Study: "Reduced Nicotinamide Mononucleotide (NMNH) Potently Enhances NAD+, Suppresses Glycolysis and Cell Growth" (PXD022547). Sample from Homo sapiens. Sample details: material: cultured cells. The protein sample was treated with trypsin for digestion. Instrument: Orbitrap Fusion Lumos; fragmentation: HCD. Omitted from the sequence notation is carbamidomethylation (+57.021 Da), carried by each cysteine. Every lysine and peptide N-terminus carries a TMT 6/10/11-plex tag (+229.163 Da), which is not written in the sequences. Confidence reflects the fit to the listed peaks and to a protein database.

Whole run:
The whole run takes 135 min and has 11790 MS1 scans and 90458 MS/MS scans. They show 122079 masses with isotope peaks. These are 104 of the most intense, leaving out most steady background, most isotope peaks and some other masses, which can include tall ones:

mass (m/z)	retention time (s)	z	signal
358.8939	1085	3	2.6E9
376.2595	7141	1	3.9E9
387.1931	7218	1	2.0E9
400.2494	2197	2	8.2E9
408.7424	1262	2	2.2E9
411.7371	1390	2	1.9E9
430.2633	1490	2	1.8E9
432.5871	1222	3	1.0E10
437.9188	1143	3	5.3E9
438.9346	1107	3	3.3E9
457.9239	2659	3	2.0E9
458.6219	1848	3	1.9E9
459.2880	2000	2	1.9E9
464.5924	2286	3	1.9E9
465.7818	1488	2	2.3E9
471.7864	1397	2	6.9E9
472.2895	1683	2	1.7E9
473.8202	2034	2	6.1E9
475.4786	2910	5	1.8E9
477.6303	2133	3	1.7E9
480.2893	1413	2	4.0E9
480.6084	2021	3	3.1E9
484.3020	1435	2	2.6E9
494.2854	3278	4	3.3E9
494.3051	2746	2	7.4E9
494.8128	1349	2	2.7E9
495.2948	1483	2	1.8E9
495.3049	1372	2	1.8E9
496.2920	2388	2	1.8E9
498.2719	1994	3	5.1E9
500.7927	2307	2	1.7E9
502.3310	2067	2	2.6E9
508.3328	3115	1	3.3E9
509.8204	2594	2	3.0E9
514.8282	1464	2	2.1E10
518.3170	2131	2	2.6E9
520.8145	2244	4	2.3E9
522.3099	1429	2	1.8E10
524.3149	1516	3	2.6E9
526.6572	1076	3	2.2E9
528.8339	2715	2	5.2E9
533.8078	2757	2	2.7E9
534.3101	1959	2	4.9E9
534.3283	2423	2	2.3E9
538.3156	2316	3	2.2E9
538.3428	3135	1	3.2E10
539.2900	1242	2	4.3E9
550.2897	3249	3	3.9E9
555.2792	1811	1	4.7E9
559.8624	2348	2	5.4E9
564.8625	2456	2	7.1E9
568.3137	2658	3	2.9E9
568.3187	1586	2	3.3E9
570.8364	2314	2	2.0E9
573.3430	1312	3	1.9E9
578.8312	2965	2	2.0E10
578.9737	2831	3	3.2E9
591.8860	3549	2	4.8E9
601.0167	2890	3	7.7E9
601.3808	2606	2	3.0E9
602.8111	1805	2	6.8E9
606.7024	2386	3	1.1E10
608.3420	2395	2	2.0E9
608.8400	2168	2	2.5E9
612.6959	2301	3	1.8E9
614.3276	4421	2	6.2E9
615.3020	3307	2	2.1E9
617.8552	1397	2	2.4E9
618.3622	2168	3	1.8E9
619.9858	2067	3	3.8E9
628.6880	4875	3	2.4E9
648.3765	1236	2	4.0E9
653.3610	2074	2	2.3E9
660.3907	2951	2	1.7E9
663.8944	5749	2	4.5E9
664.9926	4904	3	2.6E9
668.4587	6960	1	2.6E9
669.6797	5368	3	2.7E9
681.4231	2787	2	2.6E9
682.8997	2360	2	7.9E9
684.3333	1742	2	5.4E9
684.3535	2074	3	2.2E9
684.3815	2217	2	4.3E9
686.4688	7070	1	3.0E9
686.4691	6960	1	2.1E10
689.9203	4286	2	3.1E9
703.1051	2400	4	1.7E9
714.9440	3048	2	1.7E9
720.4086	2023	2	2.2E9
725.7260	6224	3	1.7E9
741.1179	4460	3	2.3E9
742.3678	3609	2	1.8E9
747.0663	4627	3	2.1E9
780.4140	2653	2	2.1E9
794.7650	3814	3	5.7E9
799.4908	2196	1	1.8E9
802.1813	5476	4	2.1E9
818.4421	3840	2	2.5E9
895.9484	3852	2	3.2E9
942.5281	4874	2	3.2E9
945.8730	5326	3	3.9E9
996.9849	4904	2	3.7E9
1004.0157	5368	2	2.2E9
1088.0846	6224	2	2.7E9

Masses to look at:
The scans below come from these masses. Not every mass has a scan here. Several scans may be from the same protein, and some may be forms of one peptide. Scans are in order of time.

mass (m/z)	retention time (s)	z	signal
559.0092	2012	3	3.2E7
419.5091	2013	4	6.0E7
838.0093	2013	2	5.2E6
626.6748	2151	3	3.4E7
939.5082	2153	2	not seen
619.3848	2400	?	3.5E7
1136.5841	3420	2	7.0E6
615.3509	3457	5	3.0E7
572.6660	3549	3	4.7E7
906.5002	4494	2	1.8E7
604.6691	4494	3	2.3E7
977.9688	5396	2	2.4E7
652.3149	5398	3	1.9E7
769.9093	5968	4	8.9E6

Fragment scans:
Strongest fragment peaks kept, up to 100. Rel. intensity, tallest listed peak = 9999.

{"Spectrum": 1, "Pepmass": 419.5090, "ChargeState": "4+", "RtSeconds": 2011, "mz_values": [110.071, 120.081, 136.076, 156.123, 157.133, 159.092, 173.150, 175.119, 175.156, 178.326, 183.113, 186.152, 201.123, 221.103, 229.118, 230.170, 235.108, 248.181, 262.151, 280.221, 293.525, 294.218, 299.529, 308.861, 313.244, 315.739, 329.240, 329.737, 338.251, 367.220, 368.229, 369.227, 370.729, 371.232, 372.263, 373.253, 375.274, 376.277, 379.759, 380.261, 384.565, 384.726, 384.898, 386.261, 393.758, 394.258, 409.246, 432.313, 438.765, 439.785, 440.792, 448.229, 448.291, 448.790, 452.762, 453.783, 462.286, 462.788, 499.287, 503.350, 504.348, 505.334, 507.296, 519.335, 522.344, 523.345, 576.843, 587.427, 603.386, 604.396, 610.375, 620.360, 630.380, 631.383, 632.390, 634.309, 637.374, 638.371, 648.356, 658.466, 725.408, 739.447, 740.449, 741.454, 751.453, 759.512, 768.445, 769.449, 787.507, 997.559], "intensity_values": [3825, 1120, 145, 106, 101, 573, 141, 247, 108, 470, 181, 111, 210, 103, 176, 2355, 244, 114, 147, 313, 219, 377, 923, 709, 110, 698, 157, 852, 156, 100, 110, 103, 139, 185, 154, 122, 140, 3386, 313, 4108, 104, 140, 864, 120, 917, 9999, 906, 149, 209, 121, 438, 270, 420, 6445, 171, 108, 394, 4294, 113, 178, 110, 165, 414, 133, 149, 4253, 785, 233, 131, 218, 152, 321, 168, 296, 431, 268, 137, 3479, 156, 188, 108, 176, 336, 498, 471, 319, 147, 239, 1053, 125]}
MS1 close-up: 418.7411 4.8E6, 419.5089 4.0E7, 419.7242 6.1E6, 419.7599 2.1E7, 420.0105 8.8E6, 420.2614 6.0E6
Matched peaks:
b3++	394.26
b4++	462.79
y2	523.35
immonium H	110.07
y3	638.37
y1	376.28
intact tag	230.17
immonium F	120.08
b3	787.51
b6+++	384.90
b2++	329.74
b6++	576.84
b4+++	308.86
y4	751.45
b1++	294.22
y3-H2O	620.36
a3	759.51
b1	587.43
int. LD-CO	201.12
b2	658.47
int. LD	229.12
y2-H2O	505.33
b5++	519.34
b4-H2O++	453.78
Peptide call: KAEHLDFK (very high)
Source protein: E3 SUMO-protein ligase RanBP2 (RANBP2, P49792)

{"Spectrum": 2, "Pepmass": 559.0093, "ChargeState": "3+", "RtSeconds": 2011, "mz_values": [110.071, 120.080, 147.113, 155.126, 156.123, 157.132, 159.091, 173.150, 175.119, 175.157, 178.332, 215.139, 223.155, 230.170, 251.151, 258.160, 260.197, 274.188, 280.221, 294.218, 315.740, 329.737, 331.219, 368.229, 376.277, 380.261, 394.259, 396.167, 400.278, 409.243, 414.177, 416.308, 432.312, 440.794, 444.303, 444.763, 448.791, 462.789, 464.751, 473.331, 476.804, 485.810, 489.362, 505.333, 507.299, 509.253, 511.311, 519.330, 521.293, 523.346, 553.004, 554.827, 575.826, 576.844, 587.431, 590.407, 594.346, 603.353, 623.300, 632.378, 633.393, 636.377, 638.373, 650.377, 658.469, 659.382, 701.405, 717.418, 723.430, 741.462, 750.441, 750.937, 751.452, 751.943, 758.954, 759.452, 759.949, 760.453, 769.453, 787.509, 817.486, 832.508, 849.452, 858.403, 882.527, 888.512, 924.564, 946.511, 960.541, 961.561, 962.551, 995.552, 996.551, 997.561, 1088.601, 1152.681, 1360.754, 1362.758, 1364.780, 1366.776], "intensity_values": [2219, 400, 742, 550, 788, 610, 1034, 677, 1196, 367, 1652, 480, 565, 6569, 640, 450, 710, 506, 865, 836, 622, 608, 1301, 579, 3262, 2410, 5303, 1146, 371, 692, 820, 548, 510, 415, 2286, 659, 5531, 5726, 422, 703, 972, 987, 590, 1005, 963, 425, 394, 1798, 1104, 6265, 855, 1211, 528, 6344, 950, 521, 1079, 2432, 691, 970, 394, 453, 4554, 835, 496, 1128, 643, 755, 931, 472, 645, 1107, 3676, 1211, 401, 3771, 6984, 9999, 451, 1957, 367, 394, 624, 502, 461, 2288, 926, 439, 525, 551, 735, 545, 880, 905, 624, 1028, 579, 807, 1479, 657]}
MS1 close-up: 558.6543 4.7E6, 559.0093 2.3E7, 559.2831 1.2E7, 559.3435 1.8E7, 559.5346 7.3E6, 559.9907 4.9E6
The same neutral mass as scan 1, at another charge and at about the same time. Shared peaks include that scan's b3++, b4++, b5++, b6++, y1, y2, y3 and y4.
Matched peaks:
intact tag	230.17
b6++	576.84
y2	523.35
b4++	462.79
b3++	394.26
y3	638.37
y4	751.45
y1	376.28
y5	888.51
immonium H	110.07
b3	787.51
b5++	519.33
b6	1152.68
y2-H2O	505.33
b1	587.43
b4	924.56
precursor-H2O+++	553.00
b1++	294.22
b7++	650.38
y5++	444.76
y7	1088.60
b2++	329.74
b2	658.47
immonium F	120.08
Peptide call: KAEHLDFK (very high)
Source protein: E3 SUMO-protein ligase RanBP2 (RANBP2, P49792)

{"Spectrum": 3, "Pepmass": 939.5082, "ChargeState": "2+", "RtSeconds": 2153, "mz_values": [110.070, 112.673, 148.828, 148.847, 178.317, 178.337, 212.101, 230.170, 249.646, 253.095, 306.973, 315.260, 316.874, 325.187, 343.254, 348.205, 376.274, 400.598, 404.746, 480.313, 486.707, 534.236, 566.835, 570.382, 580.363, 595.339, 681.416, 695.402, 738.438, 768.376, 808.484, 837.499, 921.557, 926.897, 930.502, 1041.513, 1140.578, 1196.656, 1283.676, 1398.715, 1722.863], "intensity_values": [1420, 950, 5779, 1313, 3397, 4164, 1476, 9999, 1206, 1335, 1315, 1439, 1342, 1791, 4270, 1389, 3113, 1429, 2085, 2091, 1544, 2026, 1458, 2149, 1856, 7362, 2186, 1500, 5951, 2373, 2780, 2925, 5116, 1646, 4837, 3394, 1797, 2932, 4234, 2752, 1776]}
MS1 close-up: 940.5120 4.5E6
Matched peaks:
intact tag	230.17
b3	595.34
y5	738.44
precursor-H2O++	930.50
b1	343.25
y11	1283.68
b8	1041.51
y1	376.27
y10	1196.66
y6	837.50
y12	1398.72
y13++	768.38
y4	681.42
b2	480.31
y3	580.36
b9	1140.58
a1	315.26
immonium H	110.07
int. HD	253.10
Peptide call: LHDSSGSQVGTGFK (very high)
Source protein: E3 SUMO-protein ligase RanBP2 (RANBP2, P49792)

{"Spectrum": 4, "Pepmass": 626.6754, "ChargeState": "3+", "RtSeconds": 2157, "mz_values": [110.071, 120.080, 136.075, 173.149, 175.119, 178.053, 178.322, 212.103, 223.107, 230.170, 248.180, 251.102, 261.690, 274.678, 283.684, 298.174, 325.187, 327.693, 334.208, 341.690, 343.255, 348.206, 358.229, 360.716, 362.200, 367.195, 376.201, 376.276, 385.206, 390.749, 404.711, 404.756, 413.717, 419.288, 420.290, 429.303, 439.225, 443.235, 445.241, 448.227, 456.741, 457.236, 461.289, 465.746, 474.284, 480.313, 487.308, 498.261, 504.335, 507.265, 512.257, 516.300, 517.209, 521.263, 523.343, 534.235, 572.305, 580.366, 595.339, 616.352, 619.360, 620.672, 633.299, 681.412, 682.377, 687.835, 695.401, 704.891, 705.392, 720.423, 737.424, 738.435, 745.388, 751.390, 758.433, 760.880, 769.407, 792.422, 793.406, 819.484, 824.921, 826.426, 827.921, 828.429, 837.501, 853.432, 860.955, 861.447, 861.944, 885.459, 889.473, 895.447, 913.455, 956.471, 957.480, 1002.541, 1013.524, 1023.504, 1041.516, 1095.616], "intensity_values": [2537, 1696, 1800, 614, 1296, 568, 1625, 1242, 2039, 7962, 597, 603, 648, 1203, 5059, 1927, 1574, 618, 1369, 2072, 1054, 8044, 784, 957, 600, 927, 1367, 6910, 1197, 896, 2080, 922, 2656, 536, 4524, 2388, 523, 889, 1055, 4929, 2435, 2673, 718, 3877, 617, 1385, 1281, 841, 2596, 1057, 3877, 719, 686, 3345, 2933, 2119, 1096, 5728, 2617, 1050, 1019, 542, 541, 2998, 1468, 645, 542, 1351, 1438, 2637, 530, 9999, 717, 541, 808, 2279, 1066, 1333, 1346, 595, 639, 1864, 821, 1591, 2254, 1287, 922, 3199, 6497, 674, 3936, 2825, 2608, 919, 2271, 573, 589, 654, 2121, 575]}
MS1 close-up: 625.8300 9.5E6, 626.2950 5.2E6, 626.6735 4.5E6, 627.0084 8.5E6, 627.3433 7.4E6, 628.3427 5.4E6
Same neutral mass as scan 3, at another charge and at about the same time. Shared peaks include that scan's b2, b3, b8, y1, y3, y4, y5 and y6.
Matched peaks:
y5	738.44
intact tag	230.17
y1	376.28
y3	580.37
b7-H2O++	448.23
b8-H2O++	512.26
b8++	521.26
y4	681.41
y2	523.34
b7-H2O	895.45
b7++	457.24
b6++	413.72
y5-H2O	720.42
b3	595.34
b7	913.46
immonium H	110.07
y6	837.50
b8	1041.52
b6-H2O++	404.71
b4++	341.69
b3++	298.17
b6	826.43
immonium F	120.08
b4	682.38
b2	480.31
b5-H2O++	376.20
b5++	385.21
b5	769.41
b1	343.26
y5-H2O++	360.72
a7	885.46
b8-H2O	1023.50
y7-H2O++	474.28
a8	1013.52
precursor-H2O+++	620.67
b5-H2O	751.39
Peptide call: LHDSSGSQVGTGFK (very high)
Source protein: E3 SUMO-protein ligase RanBP2 (RANBP2, P49792)

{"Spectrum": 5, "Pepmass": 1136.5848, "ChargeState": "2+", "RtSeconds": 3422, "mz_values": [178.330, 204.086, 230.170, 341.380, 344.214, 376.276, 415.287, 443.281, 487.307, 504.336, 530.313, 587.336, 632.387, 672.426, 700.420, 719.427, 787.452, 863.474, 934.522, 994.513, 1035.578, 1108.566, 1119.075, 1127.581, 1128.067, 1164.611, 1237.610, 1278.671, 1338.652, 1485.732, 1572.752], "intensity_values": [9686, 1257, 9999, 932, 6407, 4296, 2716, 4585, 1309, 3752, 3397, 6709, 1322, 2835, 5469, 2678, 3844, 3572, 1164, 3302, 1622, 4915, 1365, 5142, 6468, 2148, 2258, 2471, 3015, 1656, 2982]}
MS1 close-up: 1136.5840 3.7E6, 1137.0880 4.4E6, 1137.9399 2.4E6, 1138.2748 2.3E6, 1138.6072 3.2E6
Matched peaks:
intact tag	230.17
b4	587.34
precursor-NH3++	1128.07
b1	344.21
b5	700.42
precursor-H2O++	1127.58
y8	1108.57
b2	443.28
y1	376.28
b6	787.45
y2	504.34
y6	863.47
b3	530.31
y7	994.51
y10	1338.65
y12	1572.75
a5	672.43
a2	415.29
y4	719.43
b10	1278.67
y9	1237.61
b9	1164.61
y11	1485.73
b8	1035.58
y3	632.39
y2-NH3	487.31
b7	934.52
Peptide call: NVSGISFTENMGSSQQK (very high)
Source protein: E3 SUMO-protein ligase RanBP2 (RANBP2, P49792)

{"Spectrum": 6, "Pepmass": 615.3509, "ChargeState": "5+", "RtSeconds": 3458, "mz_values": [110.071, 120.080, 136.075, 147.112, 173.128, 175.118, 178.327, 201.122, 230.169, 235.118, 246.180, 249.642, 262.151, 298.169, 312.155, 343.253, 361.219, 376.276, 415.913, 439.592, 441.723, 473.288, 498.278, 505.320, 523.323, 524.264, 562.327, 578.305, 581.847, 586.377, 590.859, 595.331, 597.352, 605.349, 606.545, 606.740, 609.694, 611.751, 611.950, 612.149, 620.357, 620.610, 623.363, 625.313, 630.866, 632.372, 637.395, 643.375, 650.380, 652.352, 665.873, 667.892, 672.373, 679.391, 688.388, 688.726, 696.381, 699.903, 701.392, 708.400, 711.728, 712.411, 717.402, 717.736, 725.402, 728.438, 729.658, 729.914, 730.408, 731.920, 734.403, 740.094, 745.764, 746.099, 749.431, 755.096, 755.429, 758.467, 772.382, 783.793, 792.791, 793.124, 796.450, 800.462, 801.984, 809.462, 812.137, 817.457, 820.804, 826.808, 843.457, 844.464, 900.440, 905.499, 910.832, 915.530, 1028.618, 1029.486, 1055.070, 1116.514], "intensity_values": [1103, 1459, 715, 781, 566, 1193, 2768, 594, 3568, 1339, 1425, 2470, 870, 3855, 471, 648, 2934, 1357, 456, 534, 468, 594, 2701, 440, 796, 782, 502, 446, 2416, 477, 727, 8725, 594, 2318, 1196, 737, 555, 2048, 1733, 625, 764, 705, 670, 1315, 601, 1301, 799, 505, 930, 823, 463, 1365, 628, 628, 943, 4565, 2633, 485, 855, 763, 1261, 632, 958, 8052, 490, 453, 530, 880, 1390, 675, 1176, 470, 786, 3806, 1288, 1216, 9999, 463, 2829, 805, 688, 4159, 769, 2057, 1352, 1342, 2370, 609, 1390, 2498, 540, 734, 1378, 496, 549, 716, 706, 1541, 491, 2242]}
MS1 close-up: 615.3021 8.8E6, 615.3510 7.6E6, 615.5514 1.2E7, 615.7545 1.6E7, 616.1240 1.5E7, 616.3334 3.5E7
Matched peaks:
b14+++	755.43
y5	595.33
b13+++	717.74
b12+++	688.73
b15+++	793.12
y5++	298.17
intact tag	230.17
y3	361.22
y4	498.28
y6	696.38
b16+++	826.81
y4++	249.64
b6++	581.85
b3	605.35
precursor-H2O^5	611.75
precursor-NH3^5	611.95
immonium F	120.08
b8++	667.89
y7	809.46
int. PH	235.12
b7++	632.37
y1	175.12
immonium H	110.07
b11+++	650.38
y2	262.15
b10++	796.45
b9++	731.92
b7-H2O++	623.36
b1	343.25
precursor-NH3^5 M+1	612.15
int. SL	201.12
int. KD	473.29
int. SL-CO	173.13
y20+++	910.83
y14++	905.50
y5-NH3	578.31
Peptide call: IFDEAKTAQEKDSLITPHVSR (very high)
Source protein: E3 SUMO-protein ligase RanBP2 (RANBP2, P49792) (or a close relative)

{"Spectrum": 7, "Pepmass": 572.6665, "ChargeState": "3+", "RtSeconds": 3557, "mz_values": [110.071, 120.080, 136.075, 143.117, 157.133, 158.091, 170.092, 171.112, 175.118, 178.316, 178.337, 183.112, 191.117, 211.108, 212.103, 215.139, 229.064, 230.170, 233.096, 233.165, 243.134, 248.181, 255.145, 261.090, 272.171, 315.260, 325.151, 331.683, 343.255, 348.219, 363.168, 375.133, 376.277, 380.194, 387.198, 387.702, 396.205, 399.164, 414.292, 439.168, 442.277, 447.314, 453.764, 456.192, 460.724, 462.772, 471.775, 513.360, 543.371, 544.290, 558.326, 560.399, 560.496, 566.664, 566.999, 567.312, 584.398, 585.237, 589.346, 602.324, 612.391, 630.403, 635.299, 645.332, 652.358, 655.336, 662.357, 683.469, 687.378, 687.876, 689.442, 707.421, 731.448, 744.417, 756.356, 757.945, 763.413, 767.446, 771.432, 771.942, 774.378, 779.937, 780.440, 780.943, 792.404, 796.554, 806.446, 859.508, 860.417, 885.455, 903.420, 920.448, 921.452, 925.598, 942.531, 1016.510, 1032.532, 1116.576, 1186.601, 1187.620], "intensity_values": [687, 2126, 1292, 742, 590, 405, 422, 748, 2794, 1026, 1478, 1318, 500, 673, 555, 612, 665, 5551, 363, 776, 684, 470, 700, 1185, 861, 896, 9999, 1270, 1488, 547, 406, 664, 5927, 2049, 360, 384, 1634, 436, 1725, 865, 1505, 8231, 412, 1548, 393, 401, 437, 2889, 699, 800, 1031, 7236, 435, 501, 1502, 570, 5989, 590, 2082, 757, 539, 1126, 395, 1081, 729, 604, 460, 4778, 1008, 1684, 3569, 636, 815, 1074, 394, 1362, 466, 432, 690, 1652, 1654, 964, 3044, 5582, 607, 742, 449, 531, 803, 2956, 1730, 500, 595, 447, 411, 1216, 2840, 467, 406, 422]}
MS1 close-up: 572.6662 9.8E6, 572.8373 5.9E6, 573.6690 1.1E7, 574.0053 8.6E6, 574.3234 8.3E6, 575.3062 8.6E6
Matched peaks:
b4	584.40
intact tag	230.17
b5	683.47
b3	513.36
y1	175.12
y7-NH3	903.42
b2	414.29
y12++ M+1	687.88
y6-NH3	774.38
y6++	396.21
precursor-NH3+++	567.00
b1	343.26
y5++	331.68
y8-NH3	1016.51
y5-NH3	645.33
y12++	687.38
a1	315.26
y4-NH3	544.29
y10++	602.32
b6	796.55
b12++	771.43
precursor-H2O+++	566.66
y7	920.45
y5	662.36
b7	925.60
y10-NH3	1186.60
y1-NH3	158.09
y7++	460.72
y6-H2O++	387.20
Peptide call: IAVAVLEETTRER (very high)
Source protein: E3 SUMO-protein ligase RanBP2 (RANBP2, P49792) (or a close relative)

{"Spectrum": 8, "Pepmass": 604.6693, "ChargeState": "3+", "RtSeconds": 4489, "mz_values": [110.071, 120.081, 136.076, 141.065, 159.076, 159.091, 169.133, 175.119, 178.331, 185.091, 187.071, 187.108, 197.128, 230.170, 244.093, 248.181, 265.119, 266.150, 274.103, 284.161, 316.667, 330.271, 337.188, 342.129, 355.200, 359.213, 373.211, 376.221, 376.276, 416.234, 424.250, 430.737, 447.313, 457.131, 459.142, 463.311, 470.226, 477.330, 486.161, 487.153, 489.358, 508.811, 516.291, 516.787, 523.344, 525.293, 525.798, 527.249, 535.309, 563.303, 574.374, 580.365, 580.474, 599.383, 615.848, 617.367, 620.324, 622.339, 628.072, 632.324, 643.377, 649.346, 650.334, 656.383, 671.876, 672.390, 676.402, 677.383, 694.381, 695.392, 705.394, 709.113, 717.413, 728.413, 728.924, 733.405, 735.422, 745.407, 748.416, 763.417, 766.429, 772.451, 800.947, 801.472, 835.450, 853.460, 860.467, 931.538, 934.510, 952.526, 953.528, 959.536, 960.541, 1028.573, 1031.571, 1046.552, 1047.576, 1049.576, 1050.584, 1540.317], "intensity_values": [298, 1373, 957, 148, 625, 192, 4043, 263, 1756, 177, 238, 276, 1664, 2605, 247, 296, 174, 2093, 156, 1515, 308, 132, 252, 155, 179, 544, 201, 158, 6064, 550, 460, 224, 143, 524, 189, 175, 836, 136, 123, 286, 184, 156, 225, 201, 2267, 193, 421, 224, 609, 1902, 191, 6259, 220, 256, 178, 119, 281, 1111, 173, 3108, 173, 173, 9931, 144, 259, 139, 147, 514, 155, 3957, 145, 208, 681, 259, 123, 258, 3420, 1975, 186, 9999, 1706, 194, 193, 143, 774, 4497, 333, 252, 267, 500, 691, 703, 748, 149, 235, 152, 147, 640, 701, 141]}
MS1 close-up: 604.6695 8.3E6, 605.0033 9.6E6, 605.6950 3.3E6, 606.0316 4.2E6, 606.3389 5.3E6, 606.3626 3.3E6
Matched peaks:
b5	763.42
b4	650.33
y3	580.37
y1	376.28
y6	853.46
int. PV-CO	169.13
y4	695.39
a5	735.42
b4-H2O	632.32
intact tag	230.17
y2	523.34
int. PVS-H2O	266.15
b5-H2O	745.41
b3	563.30
y5	766.43
int. PV	197.13
int. PVS	284.16
immonium F	120.08
a4	622.34
int. PVSAD	470.23
y6-H2O	835.45
b7 M+1	960.54
b7	959.54
y8 M+1	1050.58
y8	1049.58
int. SA	159.08
a3	535.31
b2	416.23
b1	359.21
y4-H2O	677.38
y7	952.53
b6	860.47
int. VS	187.11
y7-H2O	934.51
a7	931.54
int. ADG	244.09
int. AD	187.07
y8-H2O	1031.57
y8-H2O++	516.29
int. PVSADG	527.25
y8-NH3++	516.79
y8++	525.29
y5-H2O	748.42
int. SAD	274.10
int. SA-H2O	141.07
Peptide call: EGFSIPVSADGFK (very high)
Source protein: E3 SUMO-protein ligase RanBP2 (RANBP2, P49792) (or a close relative)

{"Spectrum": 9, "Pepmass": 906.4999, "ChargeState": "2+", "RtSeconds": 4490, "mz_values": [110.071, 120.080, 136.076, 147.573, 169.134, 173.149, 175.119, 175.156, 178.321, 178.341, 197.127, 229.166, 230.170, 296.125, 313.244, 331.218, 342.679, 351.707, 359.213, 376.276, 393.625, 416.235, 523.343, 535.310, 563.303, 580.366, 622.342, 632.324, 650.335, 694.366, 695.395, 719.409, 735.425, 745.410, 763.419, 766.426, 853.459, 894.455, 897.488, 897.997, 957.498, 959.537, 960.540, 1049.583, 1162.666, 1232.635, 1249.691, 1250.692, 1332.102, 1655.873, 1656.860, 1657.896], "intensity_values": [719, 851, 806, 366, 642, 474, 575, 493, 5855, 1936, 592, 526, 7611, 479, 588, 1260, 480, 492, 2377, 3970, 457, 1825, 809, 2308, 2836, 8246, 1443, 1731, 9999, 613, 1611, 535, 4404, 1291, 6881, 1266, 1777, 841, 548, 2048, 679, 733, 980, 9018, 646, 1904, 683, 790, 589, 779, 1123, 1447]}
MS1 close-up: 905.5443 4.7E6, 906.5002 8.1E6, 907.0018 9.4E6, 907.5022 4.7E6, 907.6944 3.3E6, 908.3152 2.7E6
The same neutral mass as scan 8, at another charge and at about the same time. Recurring here: scan 8's b7, y1, y2, y3, y4, y5, y6 and y8.
Matched peaks:
b4	650.34
y8	1049.58
y3	580.37
intact tag	230.17
b5	763.42
a5	735.43
y1	376.28
b3	563.30
b1	359.21
a3	535.31
b10	1232.64
b2	416.24
y6	853.46
b4-H2O	632.32
y4	695.40
a4	622.34
b5-H2O	745.41
y5	766.43
a1	331.22
immonium F	120.08
y2	523.34
y10 M+1	1250.69
b7	959.54
y10	1249.69
y9	1162.67
int. PV-CO	169.13
int. PV	197.13
precursor-H2O++	897.49
Peptide call: EGFSIPVSADGFK (very high)
Source protein: E3 SUMO-protein ligase RanBP2 (RANBP2, P49792) (or a close relative)

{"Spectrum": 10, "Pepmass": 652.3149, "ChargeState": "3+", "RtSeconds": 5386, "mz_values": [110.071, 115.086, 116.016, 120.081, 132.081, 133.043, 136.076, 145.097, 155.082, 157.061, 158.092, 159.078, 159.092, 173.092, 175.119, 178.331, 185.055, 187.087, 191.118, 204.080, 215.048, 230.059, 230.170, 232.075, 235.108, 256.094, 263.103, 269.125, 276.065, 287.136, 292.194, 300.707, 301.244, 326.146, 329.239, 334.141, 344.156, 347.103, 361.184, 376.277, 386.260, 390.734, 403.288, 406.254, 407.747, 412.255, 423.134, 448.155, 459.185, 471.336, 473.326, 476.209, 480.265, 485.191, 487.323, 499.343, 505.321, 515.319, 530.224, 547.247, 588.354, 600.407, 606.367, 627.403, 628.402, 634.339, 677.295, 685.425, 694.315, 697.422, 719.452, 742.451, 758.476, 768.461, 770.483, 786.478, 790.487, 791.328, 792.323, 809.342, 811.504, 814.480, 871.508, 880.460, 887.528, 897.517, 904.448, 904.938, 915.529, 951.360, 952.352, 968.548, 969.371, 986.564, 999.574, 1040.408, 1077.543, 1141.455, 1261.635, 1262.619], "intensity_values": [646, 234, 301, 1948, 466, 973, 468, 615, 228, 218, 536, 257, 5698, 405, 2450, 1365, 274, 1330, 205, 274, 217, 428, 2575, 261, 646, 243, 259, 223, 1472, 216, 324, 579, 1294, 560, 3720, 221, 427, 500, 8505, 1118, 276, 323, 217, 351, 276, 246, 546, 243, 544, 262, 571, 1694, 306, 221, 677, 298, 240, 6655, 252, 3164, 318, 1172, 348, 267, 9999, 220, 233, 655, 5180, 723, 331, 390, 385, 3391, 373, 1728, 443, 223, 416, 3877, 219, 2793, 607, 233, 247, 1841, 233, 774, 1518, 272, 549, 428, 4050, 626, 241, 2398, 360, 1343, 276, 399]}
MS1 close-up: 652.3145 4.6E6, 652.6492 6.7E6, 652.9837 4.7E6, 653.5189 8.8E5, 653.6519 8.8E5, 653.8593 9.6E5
Matched peaks:
b3	628.40
y3	361.18
b2	515.32
immonium W	159.09
y6	694.32
y8	969.37
y7	809.34
b1	329.24
y5	547.25
b4	814.48
intact tag	230.17
y1	175.12
y9	1040.41
immonium F	120.08
b5-H2O	897.52
y4	476.21
b5	915.53
int. CD	276.07
y10	1141.46
a1	301.24
a3	600.41
immonium C(cam)	133.04
a2	487.32
int. DF-CO	235.11
b6	986.56
int. TA-CO	145.10
y8-NH3	952.35
int. CDF	423.13
y4-NH3	459.19
y1-NH3	158.09
int. ACD	347.10
b6-H2O	968.55
y3-NH3	344.16
y7-NH3	792.32
int. TA	173.09
b8	1261.64
int. AC-CO	204.08
y8-H2O	951.36
int. AC	232.08
int. DF	263.10
y5-NH3	530.22
a5	887.53
y6-NH3	677.30
int. TA-H2O	155.08
y7-H2O	791.33
int. DFA	334.14
y8++	485.19
y2-NH3	287.14
Peptide call: VWLWTACDFADGER (very high)
Source protein: E3 SUMO-protein ligase RanBP2 (RANBP2, P49792)

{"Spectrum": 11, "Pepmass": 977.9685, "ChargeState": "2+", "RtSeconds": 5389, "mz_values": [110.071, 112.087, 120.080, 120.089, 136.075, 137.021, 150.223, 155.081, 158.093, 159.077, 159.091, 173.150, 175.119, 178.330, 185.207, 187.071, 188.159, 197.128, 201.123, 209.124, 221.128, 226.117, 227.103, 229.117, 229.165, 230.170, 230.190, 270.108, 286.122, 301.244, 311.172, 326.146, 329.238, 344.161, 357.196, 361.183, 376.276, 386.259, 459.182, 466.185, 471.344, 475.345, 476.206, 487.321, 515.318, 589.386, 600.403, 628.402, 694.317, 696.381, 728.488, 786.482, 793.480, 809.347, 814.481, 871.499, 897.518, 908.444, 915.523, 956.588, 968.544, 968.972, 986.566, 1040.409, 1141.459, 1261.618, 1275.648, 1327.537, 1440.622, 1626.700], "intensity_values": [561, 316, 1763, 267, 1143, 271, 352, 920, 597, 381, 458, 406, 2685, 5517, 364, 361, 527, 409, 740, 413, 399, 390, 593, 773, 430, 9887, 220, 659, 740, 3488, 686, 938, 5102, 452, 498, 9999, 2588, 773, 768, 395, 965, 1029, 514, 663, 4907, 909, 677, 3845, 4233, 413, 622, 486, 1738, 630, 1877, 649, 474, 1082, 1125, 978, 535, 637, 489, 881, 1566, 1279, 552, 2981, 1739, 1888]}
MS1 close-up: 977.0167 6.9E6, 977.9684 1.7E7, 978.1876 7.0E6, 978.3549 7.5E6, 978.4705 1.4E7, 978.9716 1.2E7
The same neutral mass as scan 10, in a different charge state and at about the same time. Shared peaks include scan 10's b8, y1, y3, y4, y6, y7, y9 and y10.
Matched peaks:
y3	361.18
intact tag	230.17
b1	329.24
b2	515.32
y6	694.32
b3	628.40
a1	301.24
y11	1327.54
y1	175.12
y13	1626.70
b4	814.48
immonium F	120.08
y12	1440.62
y10	1141.46
b8	1261.62
b5	915.52
y9	1040.41
y4-NH3	459.18
a3	600.40
a2	487.32
precursor-H2O++	968.97
y7	809.35
y1-NH3	158.09
y4	476.21
b6	986.57
a4	786.48
b5-H2O	897.52
immonium W	159.09
int. AD-CO	159.08
int. AD	187.07
immonium R-NH3	112.09
Peptide call: VWLWTACDFADGER (very high)
Source protein: E3 SUMO-protein ligase RanBP2 (RANBP2, P49792)

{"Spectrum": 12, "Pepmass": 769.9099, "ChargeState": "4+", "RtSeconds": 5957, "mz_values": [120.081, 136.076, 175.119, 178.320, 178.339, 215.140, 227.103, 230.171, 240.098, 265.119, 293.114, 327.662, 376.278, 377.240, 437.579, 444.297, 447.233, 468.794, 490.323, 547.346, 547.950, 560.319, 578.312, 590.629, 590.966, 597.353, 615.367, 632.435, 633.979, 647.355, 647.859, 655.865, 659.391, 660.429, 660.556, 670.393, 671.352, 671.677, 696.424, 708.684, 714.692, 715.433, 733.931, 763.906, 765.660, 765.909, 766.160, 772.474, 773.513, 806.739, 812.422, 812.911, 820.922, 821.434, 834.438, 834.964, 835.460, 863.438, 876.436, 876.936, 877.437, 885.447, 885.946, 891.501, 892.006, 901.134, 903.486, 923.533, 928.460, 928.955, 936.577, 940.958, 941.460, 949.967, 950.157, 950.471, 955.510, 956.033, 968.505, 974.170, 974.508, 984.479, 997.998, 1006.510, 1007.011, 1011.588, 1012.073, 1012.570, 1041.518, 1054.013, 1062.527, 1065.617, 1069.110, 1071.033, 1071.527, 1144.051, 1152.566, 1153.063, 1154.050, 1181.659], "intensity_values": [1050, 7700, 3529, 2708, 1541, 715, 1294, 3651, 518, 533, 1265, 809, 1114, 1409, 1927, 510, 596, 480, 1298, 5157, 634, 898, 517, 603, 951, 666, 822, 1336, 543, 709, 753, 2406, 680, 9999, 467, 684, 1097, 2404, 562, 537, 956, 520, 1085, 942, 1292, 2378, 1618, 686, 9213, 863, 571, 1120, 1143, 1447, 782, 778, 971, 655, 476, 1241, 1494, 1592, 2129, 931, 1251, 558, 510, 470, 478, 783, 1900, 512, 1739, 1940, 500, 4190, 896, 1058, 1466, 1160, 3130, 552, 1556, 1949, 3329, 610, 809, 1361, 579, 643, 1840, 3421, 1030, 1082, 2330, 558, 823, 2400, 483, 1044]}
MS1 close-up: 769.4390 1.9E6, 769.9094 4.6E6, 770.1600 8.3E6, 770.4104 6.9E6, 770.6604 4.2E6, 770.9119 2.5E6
Matched peaks:
b4	660.43
b5	773.51
immonium Y	136.08
b3	547.35
y13++ M+1	950.47
intact tag	230.17
y1	175.12
b7	1065.62
y14++ M+1	1007.01
y8++	655.87
precursor-NH3++++ M+1	765.91
y15++ M+1	1071.53
y12++ M+1	885.95
y14++	1006.51
y13++	949.97
y8+++	437.58
b6	936.58
y15-NH3++	1062.53
y13-NH3++	941.46
precursor-NH3++++ M+2	766.16
y12++	885.45
y14-NH3++	998.00
y12-NH3++ M+1	877.44
b1	377.24
a4	632.44
b2	490.32
precursor-NH3++++	765.66
int. YE	293.11
y12-NH3++	876.94
y11++	820.92
y15++	1071.03
immonium F	120.08
y12+++ M+1	590.97
y10++	763.91
y16++	1152.57
y4++	327.66
y8-NH3++ M+1	647.86
y8-NH3++	647.36
y12+++	590.63
y16-NH3++	1144.05
int. YE-CO	265.12
y13-H2O++	940.96
y12-H2O++	876.44
Peptide call: FLGLLYELEENTDKAVECYRR (very high)
Source protein: E3 SUMO-protein ligase RanBP2 (RANBP2, P49792)

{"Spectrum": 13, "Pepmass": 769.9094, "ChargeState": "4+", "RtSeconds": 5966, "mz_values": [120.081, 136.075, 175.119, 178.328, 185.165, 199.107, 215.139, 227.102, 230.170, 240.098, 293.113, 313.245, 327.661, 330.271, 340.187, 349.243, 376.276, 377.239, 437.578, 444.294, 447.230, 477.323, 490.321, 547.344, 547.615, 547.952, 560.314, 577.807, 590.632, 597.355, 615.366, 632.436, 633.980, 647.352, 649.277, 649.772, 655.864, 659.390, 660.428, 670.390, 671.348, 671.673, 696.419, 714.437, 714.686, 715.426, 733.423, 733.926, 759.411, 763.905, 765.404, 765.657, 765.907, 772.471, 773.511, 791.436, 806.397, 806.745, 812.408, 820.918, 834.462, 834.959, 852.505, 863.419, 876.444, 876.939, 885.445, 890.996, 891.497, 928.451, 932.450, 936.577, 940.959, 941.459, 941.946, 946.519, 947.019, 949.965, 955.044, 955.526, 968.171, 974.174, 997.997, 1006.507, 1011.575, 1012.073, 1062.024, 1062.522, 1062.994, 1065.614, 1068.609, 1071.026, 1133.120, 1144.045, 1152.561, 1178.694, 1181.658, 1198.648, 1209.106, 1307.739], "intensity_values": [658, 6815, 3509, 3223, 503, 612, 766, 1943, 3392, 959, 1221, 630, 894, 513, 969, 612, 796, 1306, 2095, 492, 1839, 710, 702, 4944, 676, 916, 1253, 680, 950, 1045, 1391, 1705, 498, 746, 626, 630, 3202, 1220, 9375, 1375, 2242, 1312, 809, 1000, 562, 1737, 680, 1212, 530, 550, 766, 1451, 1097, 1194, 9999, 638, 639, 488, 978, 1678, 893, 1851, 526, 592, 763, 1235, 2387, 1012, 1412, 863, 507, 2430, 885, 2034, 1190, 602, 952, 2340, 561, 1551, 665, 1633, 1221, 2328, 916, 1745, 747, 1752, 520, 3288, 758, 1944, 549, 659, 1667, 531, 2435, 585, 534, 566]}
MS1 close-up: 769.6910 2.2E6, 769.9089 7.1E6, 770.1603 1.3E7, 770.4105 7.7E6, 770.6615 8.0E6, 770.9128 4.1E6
Same precursor as scan 12 and at about the same time. Recurring here: scan 12's y10++, y11++, y12++, y12+++, y13++, y14++, y15++ and y16++.
Matched peaks:
b5	773.51
b4	660.43
immonium Y	136.08
b3	547.34
y1	175.12
intact tag	230.17
b7	1065.61
y8++	655.86
b6	936.58
y12++	885.45
y13++	949.97
y14++	1006.51
y14+++	671.35
y8+++	437.58
y13-NH3++	941.46
y15++	1071.03
y15-NH3++	1062.52
a4	632.44
y11++	820.92
y16++	1152.56
precursor-NH3++++	765.66
b1	377.24
y12-NH3++	876.94
int. YE	293.11
y14-NH3++	998.00
precursor-NH3++++ M+1	765.91
y11-NH3++	812.41
y12+++	590.63
y11+++ M+1	547.95
y4++	327.66
y13-H2O++	940.96
precursor-H2O++++	765.40
y12-H2O++	876.44
y15-H2O++	1062.02
y8-NH3++	647.35
b2	490.32
y11+++	547.62
b20+++	968.17
y16-NH3++	1144.05
immonium F	120.08
y17+++	806.40
a1	349.24
b9	1307.74
y10++	763.91
y17++	1209.11
b8	1178.69
Peptide call: FLGLLYELEENTDKAVECYRR (very high)
Source protein: E3 SUMO-protein ligase RanBP2 (RANBP2, P49792)

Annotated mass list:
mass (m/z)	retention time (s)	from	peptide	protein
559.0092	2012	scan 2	KAEHLDFK	RANBP2
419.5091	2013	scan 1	KAEHLDFK	RANBP2
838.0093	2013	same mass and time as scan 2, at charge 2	KAEHLDFK	RANBP2
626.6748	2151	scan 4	LHDSSGSQVGTGFK	RANBP2
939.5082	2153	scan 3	LHDSSGSQVGTGFK	RANBP2
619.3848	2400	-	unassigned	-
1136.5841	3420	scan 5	NVSGISFTENMGSSQQK	RANBP2
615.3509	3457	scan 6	IFDEAKTAQEKDSLITPHVSR	RANBP2 (or a close relative)
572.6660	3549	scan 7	IAVAVLEETTRER	RANBP2 (or a close relative)
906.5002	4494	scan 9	EGFSIPVSADGFK	RANBP2 (or a close relative)
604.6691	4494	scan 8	EGFSIPVSADGFK	RANBP2 (or a close relative)
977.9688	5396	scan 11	VWLWTACDFADGER	RANBP2
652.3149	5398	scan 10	VWLWTACDFADGER	RANBP2
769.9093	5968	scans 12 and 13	FLGLLYELEENTDKAVECYRR	RANBP2

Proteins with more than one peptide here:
- Scans 1, 2, 3, 4, 5, 6, 7, 8, 9, 10, 11, 12 and 13: 8 peptides of E3 SUMO-protein ligase RanBP2 (RANBP2, P49792). These scans cover residues 65-85, 1105-1121, 1829-1842, 1887-1899, 2401-2414, 2435-2455, 2467-2479 and 3178-3185 of its 3224 residues. 3 of the peptides could also come from a close relative.